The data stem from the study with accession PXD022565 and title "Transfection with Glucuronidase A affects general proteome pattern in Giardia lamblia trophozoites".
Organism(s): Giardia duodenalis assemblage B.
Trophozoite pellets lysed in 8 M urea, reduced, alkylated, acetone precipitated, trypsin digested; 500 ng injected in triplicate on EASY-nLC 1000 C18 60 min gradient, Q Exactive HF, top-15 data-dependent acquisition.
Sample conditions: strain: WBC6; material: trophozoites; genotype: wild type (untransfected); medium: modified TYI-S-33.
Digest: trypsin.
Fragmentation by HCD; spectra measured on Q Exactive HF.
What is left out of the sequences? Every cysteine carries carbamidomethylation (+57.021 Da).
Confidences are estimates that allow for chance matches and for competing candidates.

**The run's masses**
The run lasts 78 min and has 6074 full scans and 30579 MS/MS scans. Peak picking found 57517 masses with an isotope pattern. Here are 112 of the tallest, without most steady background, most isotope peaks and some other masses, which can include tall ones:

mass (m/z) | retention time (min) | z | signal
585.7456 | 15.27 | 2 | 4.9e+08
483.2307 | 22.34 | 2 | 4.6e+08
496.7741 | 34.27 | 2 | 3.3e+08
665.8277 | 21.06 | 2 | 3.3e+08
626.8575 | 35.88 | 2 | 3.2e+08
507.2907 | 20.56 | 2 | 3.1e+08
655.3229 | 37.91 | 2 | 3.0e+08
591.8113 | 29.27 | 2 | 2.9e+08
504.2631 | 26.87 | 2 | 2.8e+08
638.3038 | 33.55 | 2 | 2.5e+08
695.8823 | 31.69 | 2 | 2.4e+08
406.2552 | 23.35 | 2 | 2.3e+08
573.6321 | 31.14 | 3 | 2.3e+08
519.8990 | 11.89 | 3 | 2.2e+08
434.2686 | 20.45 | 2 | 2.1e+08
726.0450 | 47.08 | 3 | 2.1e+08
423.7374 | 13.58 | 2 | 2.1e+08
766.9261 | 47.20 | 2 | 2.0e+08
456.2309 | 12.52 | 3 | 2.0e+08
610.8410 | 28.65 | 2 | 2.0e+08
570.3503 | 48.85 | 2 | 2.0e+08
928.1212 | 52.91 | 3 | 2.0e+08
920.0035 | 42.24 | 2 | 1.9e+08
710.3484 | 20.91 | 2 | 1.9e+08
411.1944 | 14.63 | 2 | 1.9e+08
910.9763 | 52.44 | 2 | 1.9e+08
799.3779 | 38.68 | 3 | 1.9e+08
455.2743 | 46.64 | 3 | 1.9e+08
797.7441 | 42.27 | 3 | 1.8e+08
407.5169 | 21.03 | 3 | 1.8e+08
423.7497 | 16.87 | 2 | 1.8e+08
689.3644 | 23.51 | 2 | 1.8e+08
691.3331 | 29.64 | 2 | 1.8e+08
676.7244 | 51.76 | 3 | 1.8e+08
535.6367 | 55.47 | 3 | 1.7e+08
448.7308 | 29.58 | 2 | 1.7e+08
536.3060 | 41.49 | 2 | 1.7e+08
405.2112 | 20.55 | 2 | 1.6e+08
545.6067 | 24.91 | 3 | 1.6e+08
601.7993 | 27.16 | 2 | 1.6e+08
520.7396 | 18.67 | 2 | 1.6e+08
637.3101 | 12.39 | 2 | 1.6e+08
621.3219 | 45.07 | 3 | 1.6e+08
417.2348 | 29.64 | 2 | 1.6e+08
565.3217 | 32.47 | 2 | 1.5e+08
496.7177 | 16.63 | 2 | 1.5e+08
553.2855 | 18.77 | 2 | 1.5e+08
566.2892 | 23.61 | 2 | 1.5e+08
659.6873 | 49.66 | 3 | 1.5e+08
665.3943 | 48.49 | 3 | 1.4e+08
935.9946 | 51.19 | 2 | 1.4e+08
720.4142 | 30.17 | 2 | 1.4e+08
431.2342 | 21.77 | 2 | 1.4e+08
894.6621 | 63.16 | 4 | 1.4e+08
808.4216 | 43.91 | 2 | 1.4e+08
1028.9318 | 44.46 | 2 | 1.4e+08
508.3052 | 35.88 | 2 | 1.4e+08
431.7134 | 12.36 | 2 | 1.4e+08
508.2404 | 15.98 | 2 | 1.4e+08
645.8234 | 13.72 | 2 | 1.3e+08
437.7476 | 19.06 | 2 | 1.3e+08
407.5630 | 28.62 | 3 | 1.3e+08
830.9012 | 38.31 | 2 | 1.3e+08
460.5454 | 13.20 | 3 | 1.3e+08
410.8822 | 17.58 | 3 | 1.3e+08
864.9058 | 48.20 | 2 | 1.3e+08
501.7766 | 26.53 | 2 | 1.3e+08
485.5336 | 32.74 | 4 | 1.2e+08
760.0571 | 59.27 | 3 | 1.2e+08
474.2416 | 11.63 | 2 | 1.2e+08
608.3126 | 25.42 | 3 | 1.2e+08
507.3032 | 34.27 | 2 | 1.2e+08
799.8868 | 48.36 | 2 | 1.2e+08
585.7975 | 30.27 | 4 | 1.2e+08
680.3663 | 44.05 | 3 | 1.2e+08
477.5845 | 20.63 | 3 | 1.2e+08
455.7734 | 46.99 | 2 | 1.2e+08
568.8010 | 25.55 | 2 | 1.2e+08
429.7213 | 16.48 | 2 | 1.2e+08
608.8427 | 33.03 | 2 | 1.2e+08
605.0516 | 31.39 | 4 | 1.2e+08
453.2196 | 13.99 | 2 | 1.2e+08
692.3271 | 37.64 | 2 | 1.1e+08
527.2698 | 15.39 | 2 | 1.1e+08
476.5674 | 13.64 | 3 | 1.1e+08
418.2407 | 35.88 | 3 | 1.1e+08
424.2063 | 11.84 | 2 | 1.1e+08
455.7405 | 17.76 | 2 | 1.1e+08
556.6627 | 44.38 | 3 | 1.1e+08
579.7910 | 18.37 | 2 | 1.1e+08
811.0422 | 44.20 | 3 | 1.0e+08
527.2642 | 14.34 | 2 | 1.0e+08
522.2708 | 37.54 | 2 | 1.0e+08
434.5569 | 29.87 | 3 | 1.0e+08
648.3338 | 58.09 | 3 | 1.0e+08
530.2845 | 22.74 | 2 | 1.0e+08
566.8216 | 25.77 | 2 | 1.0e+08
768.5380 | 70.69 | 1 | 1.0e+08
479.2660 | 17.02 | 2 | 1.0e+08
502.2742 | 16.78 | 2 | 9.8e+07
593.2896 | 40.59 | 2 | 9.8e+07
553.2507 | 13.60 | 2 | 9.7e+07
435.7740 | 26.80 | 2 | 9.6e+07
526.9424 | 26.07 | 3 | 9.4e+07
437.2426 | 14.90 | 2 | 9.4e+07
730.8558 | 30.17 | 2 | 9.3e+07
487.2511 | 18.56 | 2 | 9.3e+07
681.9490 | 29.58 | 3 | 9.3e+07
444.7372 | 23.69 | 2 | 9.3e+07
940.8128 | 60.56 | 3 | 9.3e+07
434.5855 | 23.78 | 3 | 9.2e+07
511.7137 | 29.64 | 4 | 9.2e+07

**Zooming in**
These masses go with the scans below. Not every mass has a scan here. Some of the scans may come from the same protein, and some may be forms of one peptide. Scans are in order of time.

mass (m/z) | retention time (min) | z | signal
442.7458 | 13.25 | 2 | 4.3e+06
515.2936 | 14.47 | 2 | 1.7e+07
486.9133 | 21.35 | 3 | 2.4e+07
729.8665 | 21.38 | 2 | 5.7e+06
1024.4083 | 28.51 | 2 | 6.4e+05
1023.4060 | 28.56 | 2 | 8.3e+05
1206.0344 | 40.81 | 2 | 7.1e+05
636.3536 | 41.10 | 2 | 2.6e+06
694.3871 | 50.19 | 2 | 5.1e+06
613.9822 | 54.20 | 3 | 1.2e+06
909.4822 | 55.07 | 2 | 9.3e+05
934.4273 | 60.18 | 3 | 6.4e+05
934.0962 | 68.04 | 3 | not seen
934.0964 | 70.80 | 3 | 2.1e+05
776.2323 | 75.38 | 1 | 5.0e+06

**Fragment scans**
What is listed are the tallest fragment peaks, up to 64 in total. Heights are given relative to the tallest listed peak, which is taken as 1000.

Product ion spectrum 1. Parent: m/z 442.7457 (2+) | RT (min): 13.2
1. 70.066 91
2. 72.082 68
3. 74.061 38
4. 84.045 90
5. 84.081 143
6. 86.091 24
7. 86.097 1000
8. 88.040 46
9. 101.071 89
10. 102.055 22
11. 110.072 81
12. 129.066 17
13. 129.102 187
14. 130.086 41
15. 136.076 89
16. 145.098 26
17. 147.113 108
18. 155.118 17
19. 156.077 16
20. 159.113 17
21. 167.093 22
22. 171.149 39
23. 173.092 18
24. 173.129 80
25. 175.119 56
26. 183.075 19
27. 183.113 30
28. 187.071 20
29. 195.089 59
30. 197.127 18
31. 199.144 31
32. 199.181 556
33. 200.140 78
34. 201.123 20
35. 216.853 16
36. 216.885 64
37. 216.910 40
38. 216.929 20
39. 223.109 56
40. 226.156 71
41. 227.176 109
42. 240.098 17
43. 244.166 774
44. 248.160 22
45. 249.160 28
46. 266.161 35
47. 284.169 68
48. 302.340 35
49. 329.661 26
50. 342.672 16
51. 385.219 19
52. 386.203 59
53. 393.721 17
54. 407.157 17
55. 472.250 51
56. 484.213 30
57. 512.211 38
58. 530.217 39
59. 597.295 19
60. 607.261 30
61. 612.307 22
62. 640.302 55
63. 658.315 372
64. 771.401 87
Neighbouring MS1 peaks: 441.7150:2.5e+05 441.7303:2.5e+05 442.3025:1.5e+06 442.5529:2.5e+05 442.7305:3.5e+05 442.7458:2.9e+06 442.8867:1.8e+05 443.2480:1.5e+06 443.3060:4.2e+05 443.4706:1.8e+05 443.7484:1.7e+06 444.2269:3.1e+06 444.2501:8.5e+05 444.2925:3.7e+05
Likeliest peptide: LLGESTHK (confident)
Assignments: 86.097 -> Imm-L/I; 199.181 -> a2+; 658.315 -> y6+; 129.102 -> y1-H2O+; 84.081 -> Imm-K-NH3; 227.176 -> b2+; 147.113 -> y1+; 84.045 -> Imm-E-H2O; 771.401 -> y7+; 110.072 -> Imm-H; 284.169 -> y2+; 386.203 -> y7++; 640.302 -> y6-H2O+; 472.250 -> y4+; 130.086 -> y1-NH3+; 74.061 -> Imm-T; 266.161 -> y2-H2O+; 329.661 -> y6++; 102.055 -> Imm-E; 187.071 -> GE internal; 385.219 -> y3+

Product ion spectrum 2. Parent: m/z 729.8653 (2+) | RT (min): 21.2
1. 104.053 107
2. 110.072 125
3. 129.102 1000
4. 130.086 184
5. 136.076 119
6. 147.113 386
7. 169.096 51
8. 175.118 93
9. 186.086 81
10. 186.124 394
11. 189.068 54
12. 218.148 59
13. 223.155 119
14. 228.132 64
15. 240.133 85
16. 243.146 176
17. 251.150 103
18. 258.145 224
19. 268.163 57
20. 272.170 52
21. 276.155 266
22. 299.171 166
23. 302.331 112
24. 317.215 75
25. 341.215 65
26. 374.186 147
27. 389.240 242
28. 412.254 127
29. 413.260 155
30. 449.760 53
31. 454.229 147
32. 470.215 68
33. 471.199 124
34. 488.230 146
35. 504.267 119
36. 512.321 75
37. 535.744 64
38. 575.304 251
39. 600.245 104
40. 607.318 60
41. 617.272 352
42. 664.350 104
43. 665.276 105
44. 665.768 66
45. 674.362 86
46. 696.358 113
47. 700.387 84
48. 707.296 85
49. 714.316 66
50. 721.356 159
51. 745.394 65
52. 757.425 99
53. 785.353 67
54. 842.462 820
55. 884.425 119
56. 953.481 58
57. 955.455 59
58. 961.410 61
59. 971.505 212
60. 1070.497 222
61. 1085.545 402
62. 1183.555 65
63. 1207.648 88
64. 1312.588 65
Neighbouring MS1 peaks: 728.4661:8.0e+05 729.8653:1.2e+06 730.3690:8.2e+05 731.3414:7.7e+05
Likeliest peptide: MGGKNEPAVADIEK (confident)
Assignments: 129.102 -> y1-H2O+; 842.462 -> y8+; 1085.545 -> y10+; 186.124 -> GK internal; 147.113 -> y1+; 617.272 -> b6+; 276.155 -> y2+; 575.304 -> y5+; 389.240 -> y3+; 258.145 -> y2-H2O+; 1070.497 -> b11+; 971.505 -> y9+; 130.086 -> y1-NH3+; 243.146 -> KN internal; 721.356 -> parent-NH3++; 374.186 -> b4+; 454.229 -> PAVAD internal; 488.230 -> b5+; 471.199 -> b5-NH3+; 504.267 -> y4+; 884.425 -> b9+; 104.053 -> Imm-M; 600.245 -> b6-NH3+; 664.350 -> y13++; 674.362 -> y6+; 470.215 -> b5-H2O+; 785.353 -> b8+; 714.316 -> b7+; 535.744 -> b11++; 607.318 -> y11++; 955.455 -> b10+; 953.481 -> y9-H2O+; 189.068 -> b2+; 169.096 -> PA internal

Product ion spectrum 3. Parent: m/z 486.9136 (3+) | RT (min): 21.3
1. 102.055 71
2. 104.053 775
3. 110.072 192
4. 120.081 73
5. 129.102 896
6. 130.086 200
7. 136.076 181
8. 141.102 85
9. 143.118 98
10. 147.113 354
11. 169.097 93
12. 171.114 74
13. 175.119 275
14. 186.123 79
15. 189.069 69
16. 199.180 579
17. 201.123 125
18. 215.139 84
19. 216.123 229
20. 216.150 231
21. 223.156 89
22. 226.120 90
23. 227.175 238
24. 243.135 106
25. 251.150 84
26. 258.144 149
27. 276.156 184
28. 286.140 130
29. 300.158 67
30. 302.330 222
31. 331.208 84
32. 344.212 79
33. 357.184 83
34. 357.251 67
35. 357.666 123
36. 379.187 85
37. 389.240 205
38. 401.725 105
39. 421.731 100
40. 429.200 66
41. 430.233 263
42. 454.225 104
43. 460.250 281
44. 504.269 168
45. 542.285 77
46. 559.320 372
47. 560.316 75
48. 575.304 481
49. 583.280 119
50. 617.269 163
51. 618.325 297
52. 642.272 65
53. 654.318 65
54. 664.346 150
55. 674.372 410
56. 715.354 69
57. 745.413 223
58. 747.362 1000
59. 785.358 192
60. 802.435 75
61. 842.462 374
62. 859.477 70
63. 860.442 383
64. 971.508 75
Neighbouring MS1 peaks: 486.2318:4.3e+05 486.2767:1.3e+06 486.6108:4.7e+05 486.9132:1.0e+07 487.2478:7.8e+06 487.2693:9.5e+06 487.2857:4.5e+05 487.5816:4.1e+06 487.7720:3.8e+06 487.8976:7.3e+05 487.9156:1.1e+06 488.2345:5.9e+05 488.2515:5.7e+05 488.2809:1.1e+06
Same neutral mass as scan 2, in a different charge state and at about the same time. The peaks in common include scan 2's y2+, y3+, y4+, y5+, y6+, y8+, y9+ and y13++.
Likeliest peptide: MGGKNEPAVADIEK (confident)
Assignments: 129.102 -> y1-H2O+; 104.053 -> Imm-M; 575.304 -> y5+; 674.372 -> y6+; 842.462 -> y8+; 147.113 -> y1+; 745.413 -> y7+; 389.240 -> y3+; 130.086 -> y1-NH3+; 785.358 -> b8+; 276.156 -> y2+; 504.269 -> y4+; 617.269 -> b6+; 664.346 -> y13++; 258.144 -> y2-H2O+; 286.140 -> VAD internal; 357.666 -> b7++; 421.731 -> y8++; 971.508 -> y9+; 102.055 -> Imm-E; 189.069 -> b2+; 300.158 -> ADI internal; 429.200 -> ADIE internal

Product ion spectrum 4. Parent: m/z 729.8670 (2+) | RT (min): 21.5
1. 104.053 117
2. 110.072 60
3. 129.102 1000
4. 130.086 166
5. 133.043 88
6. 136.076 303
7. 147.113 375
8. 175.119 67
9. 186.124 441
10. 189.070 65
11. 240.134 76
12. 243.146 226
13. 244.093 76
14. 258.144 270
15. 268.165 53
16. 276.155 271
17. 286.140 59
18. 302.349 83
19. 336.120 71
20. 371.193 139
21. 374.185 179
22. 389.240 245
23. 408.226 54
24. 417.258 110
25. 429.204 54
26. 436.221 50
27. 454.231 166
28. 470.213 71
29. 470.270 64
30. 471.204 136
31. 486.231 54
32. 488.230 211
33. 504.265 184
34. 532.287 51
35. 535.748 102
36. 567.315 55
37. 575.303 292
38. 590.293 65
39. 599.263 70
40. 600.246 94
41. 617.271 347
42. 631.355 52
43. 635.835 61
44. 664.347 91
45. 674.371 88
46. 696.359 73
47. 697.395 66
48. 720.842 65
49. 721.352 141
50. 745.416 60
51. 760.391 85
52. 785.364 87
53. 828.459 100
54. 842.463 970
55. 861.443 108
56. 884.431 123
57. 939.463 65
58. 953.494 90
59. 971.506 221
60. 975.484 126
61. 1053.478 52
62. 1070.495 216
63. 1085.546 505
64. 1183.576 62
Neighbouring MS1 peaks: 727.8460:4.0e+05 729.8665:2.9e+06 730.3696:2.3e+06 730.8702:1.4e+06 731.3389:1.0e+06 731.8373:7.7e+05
The same neutral mass as scan 3, in a different charge state and at about the same time. Recurring here: scan 3's y3+, y4+, y5+, y6+, y7+, y8+, y9+ and y13++.
Likeliest peptide: MGGKNEPAVADIEK (confident)
Assignments: 129.102 -> y1-H2O+; 842.463 -> y8+; 1085.546 -> y10+; 186.124 -> GK internal; 147.113 -> y1+; 617.271 -> b6+; 575.303 -> y5+; 276.155 -> y2+; 258.144 -> y2-H2O+; 389.240 -> y3+; 243.146 -> KN internal; 971.506 -> y9+; 1070.495 -> b11+; 488.230 -> b5+; 504.265 -> y4+; 374.185 -> b4+; 454.231 -> PAVAD internal; 130.086 -> y1-NH3+; 721.352 -> parent-NH3++; 471.204 -> b5-NH3+; 884.431 -> b9+; 104.053 -> Imm-M; 535.748 -> b11++; 600.246 -> b6-NH3+; 664.347 -> y13++; 953.494 -> y9-H2O+; 674.371 -> y6+; 785.364 -> b8+; 244.093 -> NE internal; 599.263 -> b6-H2O+; 189.070 -> b2+; 1183.576 -> b12+; 635.835 -> y12++; 745.416 -> y7+; 286.140 -> VAD internal; 567.315 -> PAVADI internal; 268.165 -> PAV internal

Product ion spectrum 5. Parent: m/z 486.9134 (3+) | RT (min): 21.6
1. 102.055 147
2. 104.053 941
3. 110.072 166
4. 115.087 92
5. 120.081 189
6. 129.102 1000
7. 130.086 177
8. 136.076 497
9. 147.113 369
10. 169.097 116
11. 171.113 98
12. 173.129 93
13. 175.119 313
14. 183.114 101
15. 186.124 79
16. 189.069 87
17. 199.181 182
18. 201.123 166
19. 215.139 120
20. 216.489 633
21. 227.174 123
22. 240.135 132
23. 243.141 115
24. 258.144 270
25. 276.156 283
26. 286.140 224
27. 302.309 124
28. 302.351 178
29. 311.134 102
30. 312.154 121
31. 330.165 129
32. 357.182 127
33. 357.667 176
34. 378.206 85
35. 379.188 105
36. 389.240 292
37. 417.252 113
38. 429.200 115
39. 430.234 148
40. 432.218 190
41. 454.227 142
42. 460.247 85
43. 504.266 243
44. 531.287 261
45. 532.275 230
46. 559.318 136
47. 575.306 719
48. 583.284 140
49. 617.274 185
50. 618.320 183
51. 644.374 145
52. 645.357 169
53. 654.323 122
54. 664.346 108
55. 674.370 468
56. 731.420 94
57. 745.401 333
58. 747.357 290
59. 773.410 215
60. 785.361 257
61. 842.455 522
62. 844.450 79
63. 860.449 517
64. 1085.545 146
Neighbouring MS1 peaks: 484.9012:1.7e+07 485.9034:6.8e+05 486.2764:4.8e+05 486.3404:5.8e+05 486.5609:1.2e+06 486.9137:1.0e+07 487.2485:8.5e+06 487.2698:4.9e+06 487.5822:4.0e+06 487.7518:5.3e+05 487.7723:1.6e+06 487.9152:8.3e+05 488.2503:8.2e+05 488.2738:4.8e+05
The same precursor as scan 3 and at about the same time. The peaks in common include scan 3's y2+, y3+, y4+, y5+, y6+, y7+, y8+ and y13++.
Likeliest peptide: MGGKNEPAVADIEK (confident)
Assignments: 129.102 -> y1-H2O+; 104.053 -> Imm-M; 575.306 -> y5+; 842.455 -> y8+; 674.370 -> y6+; 147.113 -> y1+; 745.401 -> y7+; 389.240 -> y3+; 276.156 -> y2+; 258.144 -> y2-H2O+; 785.361 -> b8+; 504.266 -> y4+; 286.140 -> VAD internal; 617.274 -> b6+; 130.086 -> y1-NH3+; 357.667 -> b7++; 102.055 -> Imm-E; 1085.545 -> y10+; 454.227 -> PAVAD internal; 583.284 -> b12-H2O++; 429.200 -> ADIE internal; 664.346 -> y13++; 189.069 -> b2+
Apparently also in the isolation window: ILESNLER [z=2] - 175.119 -> y1+; 227.174 -> b2+; 531.287 -> y4+; 618.320 -> y5+; 747.357 -> y6+; 860.449 -> y7+

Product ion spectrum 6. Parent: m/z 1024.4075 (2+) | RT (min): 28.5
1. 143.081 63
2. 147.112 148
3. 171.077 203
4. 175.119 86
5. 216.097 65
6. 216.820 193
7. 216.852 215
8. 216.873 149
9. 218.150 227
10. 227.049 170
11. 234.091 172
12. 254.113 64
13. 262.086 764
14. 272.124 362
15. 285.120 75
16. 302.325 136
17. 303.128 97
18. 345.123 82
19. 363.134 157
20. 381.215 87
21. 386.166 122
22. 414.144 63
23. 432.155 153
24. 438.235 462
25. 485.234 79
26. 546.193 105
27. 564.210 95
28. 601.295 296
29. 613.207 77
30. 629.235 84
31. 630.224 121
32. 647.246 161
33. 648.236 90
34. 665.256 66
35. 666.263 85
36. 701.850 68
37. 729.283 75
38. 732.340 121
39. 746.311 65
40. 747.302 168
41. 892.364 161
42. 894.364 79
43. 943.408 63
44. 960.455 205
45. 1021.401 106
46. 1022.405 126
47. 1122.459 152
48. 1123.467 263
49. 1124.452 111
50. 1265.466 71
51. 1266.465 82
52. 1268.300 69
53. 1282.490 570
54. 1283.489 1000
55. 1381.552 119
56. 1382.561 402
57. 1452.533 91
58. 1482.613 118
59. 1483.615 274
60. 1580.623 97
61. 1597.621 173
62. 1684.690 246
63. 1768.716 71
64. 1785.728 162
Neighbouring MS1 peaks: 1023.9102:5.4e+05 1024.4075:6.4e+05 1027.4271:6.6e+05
Likeliest peptide: TCTSNTVCTECMYGYAK with an M+2 precursor (confident)
Assignments: 1283.489 -> y10+ iso1; 262.086 -> b2+; 1282.490 -> y10+; 438.235 -> y4+; 1382.561 -> y11+ iso1; 601.295 -> y5+; 1483.615 -> y12+ iso1; 1123.467 -> y9+ iso1; 218.150 -> y2+; 234.091 -> a2+; 747.302 -> b7-NH3+; 892.364 -> y7+; 647.246 -> b6-H2O+; 363.134 -> b3+; 432.155 -> b4-H2O+; 1122.459 -> y9+; 147.112 -> y1+; 1022.405 -> y8+ iso1; 732.340 -> y6+; 1381.552 -> y11+; 1482.613 -> y12+; 1021.401 -> y8+; 546.193 -> b5-H2O+; 303.128 -> TSN internal; 564.210 -> b5+; 648.236 -> b6-NH3+; 381.215 -> y3+; 666.263 -> b6+ iso1; 1266.465 -> y10-NH3+ iso1; 345.123 -> b3-H2O+; 285.120 -> TSN-H2O internal; 1265.466 -> y10-NH3+; 665.256 -> b6+; 746.311 -> b7-H2O+; 216.097 -> NT internal

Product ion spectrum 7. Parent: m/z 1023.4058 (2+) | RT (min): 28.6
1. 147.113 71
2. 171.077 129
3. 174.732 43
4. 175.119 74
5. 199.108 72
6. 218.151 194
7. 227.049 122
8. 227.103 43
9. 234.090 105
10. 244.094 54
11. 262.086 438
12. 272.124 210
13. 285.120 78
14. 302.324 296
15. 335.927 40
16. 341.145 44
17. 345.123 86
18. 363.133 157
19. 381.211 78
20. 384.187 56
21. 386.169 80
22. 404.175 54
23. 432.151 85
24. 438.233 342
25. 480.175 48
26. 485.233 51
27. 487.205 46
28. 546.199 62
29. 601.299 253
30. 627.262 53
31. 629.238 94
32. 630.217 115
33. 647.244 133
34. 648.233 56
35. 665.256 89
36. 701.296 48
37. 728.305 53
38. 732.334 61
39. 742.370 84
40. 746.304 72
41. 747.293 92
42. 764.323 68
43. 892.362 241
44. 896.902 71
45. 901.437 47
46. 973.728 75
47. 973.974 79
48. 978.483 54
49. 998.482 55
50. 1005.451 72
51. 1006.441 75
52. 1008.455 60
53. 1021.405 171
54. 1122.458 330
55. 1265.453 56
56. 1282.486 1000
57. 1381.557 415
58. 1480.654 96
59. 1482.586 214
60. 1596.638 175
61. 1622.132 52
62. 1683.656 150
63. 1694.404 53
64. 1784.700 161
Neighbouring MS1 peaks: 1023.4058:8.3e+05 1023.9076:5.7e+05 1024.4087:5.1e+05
Likeliest peptide: TCTSNTVCTECMYGYAK (confident)
Assignments: 1282.486 -> y10+; 262.086 -> b2+; 1381.557 -> y11+; 438.233 -> y4+; 1122.458 -> y9+; 601.299 -> y5+; 892.362 -> y7+; 1482.586 -> y12+; 218.151 -> y2+; 1596.638 -> y13+; 1021.405 -> y8+; 1784.700 -> y15+; 363.133 -> b3+; 1683.656 -> y14+; 647.244 -> b6-H2O+; 234.090 -> a2+; 747.293 -> b7-NH3+; 665.256 -> b6+; 345.123 -> b3-H2O+; 432.151 -> b4-H2O+; 381.211 -> y3+; 746.304 -> b7-H2O+; 147.113 -> y1+; 764.323 -> b7+; 546.199 -> b5-H2O+; 732.334 -> y6+; 1265.453 -> y10-NH3+; 648.233 -> b6-NH3+; 404.175 -> TSNT internal

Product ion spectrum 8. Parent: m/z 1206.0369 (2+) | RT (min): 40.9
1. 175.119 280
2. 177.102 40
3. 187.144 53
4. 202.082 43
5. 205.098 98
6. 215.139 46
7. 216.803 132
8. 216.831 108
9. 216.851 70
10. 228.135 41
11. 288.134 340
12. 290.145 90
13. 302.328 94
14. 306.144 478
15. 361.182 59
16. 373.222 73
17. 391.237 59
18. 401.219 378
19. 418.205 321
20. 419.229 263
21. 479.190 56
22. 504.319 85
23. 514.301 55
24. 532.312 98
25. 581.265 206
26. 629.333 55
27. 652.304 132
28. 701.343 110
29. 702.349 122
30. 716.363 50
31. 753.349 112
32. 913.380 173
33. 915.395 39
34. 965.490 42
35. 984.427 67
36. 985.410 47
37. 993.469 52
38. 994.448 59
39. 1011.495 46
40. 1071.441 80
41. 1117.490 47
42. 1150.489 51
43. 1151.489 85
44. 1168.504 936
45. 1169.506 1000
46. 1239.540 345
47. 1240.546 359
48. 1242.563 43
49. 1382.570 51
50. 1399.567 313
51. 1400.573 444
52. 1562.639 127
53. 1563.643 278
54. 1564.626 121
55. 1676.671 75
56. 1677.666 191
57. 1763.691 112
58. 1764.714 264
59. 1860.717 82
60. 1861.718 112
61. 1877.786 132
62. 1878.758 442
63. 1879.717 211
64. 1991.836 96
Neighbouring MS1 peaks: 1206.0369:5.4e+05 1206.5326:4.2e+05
Likeliest peptide: GFTLINSN[Deamidated]YCAPSACTAYGADR with an M+1 precursor (leaning) / GFTLIN[Deamidated]SNYCAPSACTAYGADR with an M+1 precursor (doubtful)
Assignments, assuming the first: 1169.506 -> y11+ iso1; 1168.504 -> y11+; 306.144 -> b3+; 1400.573 -> y13+ iso1; 1878.758 -> y17+; 401.219 -> b4-H2O+; 1240.546 -> y12+ iso1; 1239.540 -> y12+; 288.134 -> b3-H2O+; 418.205 -> y4+; 1399.567 -> y13+; 175.119 -> y1+; 1563.643 -> y14+ iso1; 1764.714 -> y16+; 419.229 -> b4+; 581.265 -> y5+; 1677.666 -> y15+; 913.380 -> y8+; 652.304 -> y6+; 1562.639 -> y14+; 753.349 -> y7+; 1861.718 -> y17-NH3+; 532.312 -> b5+; 205.098 -> b2+; 1991.836 -> y18+; 290.145 -> y2+; 1151.489 -> y11-NH3+; 504.319 -> a5+; 1860.717 -> y17-H2O+; 1071.441 -> y10+; 984.427 -> y9+; 994.448 -> b9-NH3+; 361.182 -> y3+; 629.333 -> b6-NH3+; 514.301 -> b5-H2O+; 187.144 -> TL-CO internal; 993.469 -> b9-H2O+; 1150.489 -> y11-H2O+; 716.363 -> b7-NH3+; 215.139 -> TL internal; 202.082 -> NS internal; 1242.563 -> b11+; 228.135 -> IN internal; 177.102 -> a2+

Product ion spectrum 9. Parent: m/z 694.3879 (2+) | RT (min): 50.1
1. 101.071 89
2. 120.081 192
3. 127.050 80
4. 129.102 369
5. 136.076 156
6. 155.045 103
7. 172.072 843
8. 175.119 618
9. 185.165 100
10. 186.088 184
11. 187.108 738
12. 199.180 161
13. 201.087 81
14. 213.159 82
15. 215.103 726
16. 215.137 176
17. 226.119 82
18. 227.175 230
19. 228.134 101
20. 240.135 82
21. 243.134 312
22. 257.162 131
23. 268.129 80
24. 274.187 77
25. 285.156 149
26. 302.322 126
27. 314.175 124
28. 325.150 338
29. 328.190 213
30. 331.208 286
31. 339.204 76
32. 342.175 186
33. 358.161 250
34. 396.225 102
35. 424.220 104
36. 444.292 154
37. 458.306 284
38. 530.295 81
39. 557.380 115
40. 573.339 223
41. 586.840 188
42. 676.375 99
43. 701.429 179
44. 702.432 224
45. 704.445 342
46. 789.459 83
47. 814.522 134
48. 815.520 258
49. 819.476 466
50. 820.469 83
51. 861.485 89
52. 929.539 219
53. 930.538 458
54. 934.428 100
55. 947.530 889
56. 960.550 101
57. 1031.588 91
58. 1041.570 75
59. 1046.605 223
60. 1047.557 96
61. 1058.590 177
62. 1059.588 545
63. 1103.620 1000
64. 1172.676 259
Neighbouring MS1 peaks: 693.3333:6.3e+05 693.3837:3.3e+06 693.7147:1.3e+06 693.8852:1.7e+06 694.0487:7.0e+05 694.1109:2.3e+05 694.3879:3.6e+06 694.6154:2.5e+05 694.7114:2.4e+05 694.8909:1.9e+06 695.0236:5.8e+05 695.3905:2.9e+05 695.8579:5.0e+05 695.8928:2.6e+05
Likeliest peptide: GNIGVQDFLLGVR (confident)
Assignments: 1103.620 -> y10+; 947.530 -> y8+; 172.072 -> b2+; 175.119 -> y1+; 819.476 -> y7+; 704.445 -> y6+; 325.150 -> b4-NH3+; 331.208 -> y3+; 227.175 -> LL internal; 1046.605 -> y9+; 120.081 -> Imm-F; 342.175 -> b4+; 199.180 -> LL-CO internal; 444.292 -> y4+; 285.156 -> b3+; 257.162 -> a3+; 557.380 -> y5+; 424.220 -> b5-NH3+; 155.045 -> b2-NH3+; 228.134 -> NI internal; 101.071 -> Imm-Q; 268.129 -> b3-NH3+; 274.187 -> y2+

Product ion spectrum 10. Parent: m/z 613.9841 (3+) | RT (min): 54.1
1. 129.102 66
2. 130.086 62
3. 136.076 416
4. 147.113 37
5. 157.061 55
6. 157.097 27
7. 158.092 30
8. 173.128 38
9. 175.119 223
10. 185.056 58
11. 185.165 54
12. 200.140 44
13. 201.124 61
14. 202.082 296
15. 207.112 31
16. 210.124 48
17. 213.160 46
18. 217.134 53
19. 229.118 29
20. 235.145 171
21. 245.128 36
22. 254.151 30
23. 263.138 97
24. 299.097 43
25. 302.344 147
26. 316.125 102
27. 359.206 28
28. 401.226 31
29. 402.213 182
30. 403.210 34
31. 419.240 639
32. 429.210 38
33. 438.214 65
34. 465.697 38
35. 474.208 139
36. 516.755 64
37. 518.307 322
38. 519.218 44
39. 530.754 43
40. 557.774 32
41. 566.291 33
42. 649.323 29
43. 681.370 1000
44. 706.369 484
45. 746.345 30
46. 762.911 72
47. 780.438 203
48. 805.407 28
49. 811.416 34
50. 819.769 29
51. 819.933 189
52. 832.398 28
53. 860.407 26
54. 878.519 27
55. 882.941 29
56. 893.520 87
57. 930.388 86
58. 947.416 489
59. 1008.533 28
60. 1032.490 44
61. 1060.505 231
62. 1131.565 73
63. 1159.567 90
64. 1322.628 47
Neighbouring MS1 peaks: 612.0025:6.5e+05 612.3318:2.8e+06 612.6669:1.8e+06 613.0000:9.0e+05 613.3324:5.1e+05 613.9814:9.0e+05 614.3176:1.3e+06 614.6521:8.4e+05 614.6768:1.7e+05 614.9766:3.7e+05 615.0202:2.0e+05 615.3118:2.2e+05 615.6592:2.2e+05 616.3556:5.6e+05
Likeliest peptide: no confident match

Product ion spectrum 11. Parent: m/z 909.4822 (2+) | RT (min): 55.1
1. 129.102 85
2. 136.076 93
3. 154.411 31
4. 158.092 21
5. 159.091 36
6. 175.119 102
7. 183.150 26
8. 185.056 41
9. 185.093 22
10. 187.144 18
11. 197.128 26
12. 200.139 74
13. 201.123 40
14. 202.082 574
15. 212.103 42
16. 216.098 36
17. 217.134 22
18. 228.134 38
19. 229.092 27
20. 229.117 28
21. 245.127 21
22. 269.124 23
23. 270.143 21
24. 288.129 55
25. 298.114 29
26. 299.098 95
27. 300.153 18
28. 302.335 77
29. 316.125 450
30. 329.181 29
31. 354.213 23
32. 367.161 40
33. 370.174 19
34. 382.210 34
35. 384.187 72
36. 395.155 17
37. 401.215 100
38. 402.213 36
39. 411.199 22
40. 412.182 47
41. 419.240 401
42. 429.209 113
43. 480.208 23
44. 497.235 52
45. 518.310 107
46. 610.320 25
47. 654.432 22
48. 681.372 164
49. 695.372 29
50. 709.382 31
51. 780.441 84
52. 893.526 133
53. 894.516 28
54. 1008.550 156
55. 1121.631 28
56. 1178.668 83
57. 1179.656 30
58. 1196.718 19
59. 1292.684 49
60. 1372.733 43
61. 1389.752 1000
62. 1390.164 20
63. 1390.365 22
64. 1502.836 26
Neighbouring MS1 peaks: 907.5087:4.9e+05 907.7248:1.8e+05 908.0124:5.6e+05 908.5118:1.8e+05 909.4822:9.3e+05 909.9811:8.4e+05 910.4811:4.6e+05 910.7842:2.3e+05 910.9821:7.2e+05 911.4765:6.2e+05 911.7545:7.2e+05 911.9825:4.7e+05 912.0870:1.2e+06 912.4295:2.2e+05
Likeliest peptide: SNNLPNGLDLVYVPFR (confident)
Assignments: 1389.752 -> y12+; 202.082 -> b2+; 316.125 -> b3+; 419.240 -> y3+; 681.372 -> y5+; 1008.550 -> y8+; 893.526 -> y7+; 429.209 -> b4+; 518.310 -> y4+; 175.119 -> y1+; 401.215 -> a4+; 299.098 -> b3-NH3+; 136.076 -> Imm-Y; 780.441 -> y6+; 200.139 -> NL-CO internal; 288.129 -> a3+; 497.235 -> PNGLD internal; 412.182 -> b4-NH3+; 1372.733 -> y12-NH3+; 212.103 -> PN internal; 185.056 -> b2-NH3+; 201.123 -> LD-CO internal; 228.134 -> NL internal; 402.213 -> y3-NH3+; 382.210 -> LPNG internal; 298.114 -> b3-H2O+; 229.117 -> LD internal; 1121.631 -> y9+; 229.092 -> NN internal; 1502.836 -> y13+; 197.128 -> VP internal; 610.320 -> PNGLDL internal; 269.124 -> PNG internal; 217.134 -> PF-CO internal; 411.199 -> b4-H2O+; 158.092 -> y1-NH3+; 245.127 -> PF internal

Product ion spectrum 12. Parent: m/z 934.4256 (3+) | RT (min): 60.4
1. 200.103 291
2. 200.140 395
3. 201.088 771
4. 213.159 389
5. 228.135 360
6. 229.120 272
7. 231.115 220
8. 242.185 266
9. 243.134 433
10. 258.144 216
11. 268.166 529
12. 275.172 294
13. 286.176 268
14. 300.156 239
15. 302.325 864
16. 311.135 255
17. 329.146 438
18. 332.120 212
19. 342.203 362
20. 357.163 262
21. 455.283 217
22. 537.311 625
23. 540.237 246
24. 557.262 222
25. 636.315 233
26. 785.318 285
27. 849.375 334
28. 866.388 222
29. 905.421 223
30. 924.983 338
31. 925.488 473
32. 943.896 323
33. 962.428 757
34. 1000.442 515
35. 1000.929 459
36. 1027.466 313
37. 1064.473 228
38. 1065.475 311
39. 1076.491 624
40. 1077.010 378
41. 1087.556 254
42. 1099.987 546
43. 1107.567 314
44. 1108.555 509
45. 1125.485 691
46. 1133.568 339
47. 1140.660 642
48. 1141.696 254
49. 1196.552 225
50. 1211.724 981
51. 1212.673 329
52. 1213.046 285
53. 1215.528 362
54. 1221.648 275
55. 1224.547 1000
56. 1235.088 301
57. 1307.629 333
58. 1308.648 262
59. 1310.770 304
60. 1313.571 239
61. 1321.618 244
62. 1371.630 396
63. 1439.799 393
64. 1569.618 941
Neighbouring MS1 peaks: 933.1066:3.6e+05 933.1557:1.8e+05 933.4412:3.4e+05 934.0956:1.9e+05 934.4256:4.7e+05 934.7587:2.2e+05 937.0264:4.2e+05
Likeliest peptide: unidentified

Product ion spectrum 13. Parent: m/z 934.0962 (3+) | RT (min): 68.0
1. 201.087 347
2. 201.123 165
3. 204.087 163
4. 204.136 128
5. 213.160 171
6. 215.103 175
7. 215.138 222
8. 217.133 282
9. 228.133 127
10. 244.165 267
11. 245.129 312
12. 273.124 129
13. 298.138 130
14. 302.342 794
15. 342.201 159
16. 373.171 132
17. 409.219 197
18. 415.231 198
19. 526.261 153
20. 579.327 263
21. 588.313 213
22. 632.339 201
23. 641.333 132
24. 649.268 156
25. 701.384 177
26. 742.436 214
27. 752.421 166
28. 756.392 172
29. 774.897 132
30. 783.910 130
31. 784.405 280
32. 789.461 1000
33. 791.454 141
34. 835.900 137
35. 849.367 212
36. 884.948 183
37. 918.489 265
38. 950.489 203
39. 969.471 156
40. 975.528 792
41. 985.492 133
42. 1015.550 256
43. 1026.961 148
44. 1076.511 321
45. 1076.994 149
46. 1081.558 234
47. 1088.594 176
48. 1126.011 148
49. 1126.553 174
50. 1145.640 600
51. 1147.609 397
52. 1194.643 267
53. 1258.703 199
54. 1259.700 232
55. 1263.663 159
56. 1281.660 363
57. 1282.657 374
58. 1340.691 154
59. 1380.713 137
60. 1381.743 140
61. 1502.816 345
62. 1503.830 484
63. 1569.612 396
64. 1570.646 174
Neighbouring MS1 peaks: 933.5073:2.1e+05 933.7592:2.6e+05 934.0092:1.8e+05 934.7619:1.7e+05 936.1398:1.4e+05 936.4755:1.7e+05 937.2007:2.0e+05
Likeliest peptide: AEMSMVVLEIKPNDDESDMEYVQK (tentative)
Assignments: 1569.612 -> y13+; 201.087 -> b2+; 1076.511 -> y18++; 849.367 -> y14++; 649.268 -> b6+; 1026.961 -> y17++

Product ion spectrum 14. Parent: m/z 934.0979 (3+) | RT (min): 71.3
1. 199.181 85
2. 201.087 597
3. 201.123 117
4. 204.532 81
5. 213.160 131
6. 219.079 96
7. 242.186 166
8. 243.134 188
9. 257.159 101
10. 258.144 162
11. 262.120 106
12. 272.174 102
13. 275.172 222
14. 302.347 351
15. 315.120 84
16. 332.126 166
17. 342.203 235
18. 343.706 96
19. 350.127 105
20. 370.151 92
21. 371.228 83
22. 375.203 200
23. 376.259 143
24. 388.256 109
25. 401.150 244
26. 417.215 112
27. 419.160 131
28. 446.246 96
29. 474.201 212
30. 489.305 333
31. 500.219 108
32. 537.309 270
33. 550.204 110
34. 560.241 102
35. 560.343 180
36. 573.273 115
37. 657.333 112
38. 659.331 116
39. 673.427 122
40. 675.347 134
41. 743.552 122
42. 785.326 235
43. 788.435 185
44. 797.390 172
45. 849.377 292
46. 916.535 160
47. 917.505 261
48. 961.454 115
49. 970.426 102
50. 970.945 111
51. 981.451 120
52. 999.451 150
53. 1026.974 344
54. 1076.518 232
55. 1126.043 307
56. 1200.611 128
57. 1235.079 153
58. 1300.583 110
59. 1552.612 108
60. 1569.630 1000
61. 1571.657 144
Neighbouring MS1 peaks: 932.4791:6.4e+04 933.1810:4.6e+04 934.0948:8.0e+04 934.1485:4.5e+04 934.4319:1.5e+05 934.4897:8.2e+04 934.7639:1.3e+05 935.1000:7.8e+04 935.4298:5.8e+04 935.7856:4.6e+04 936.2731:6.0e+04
Likeliest peptide: AEMSMVVLEIKPNDDESDMEYVQK (confident)
Assignments: 1569.630 -> y13+; 201.087 -> b2+; 1026.974 -> y17++; 1126.043 -> y19++; 849.377 -> y14++; 537.309 -> y4+; 401.150 -> b4-H2O+; 342.203 -> VLE internal; 785.326 -> y13++; 1076.518 -> y18++; 275.172 -> y2+; 243.134 -> LE internal; 797.390 -> y6+; 332.126 -> b3+; 242.186 -> IK internal; 258.144 -> y2-NH3+; 1235.079 -> y21++; 999.451 -> y8+; 213.160 -> VL internal; 419.160 -> b4+; 981.451 -> y8-H2O+; 417.215 -> SMVV internal; 550.204 -> b5+; 1300.583 -> y22++; 1552.612 -> y13-NH3+; 500.219 -> y8++; 970.426 -> y16++; 257.159 -> y2-H2O+; 219.079 -> MS internal; 371.228 -> EIK internal

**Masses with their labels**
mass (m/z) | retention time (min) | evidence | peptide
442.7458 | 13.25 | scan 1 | LLGESTHK
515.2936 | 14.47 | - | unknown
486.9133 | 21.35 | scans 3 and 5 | MGGKNEPAVADIEK
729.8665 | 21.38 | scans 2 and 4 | MGGKNEPAVADIEK
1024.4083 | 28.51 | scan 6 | TCTSNTVCTECMYGYAK with an M+2 precursor
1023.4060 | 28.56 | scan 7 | TCTSNTVCTECMYGYAK
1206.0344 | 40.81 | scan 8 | GFTLINSN[Deamidated]YCAPSACTAYGADR with an M+1 precursor (uncertain)
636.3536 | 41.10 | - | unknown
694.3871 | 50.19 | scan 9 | GNIGVQDFLLGVR
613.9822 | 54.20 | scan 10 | unknown
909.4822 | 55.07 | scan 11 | SNNLPNGLDLVYVPFR
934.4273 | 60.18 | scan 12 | unknown
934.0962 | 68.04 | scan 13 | AEMSMVVLEIKPNDDESDMEYVQK (uncertain)
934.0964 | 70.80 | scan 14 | AEMSMVVLEIKPNDDESDMEYVQK
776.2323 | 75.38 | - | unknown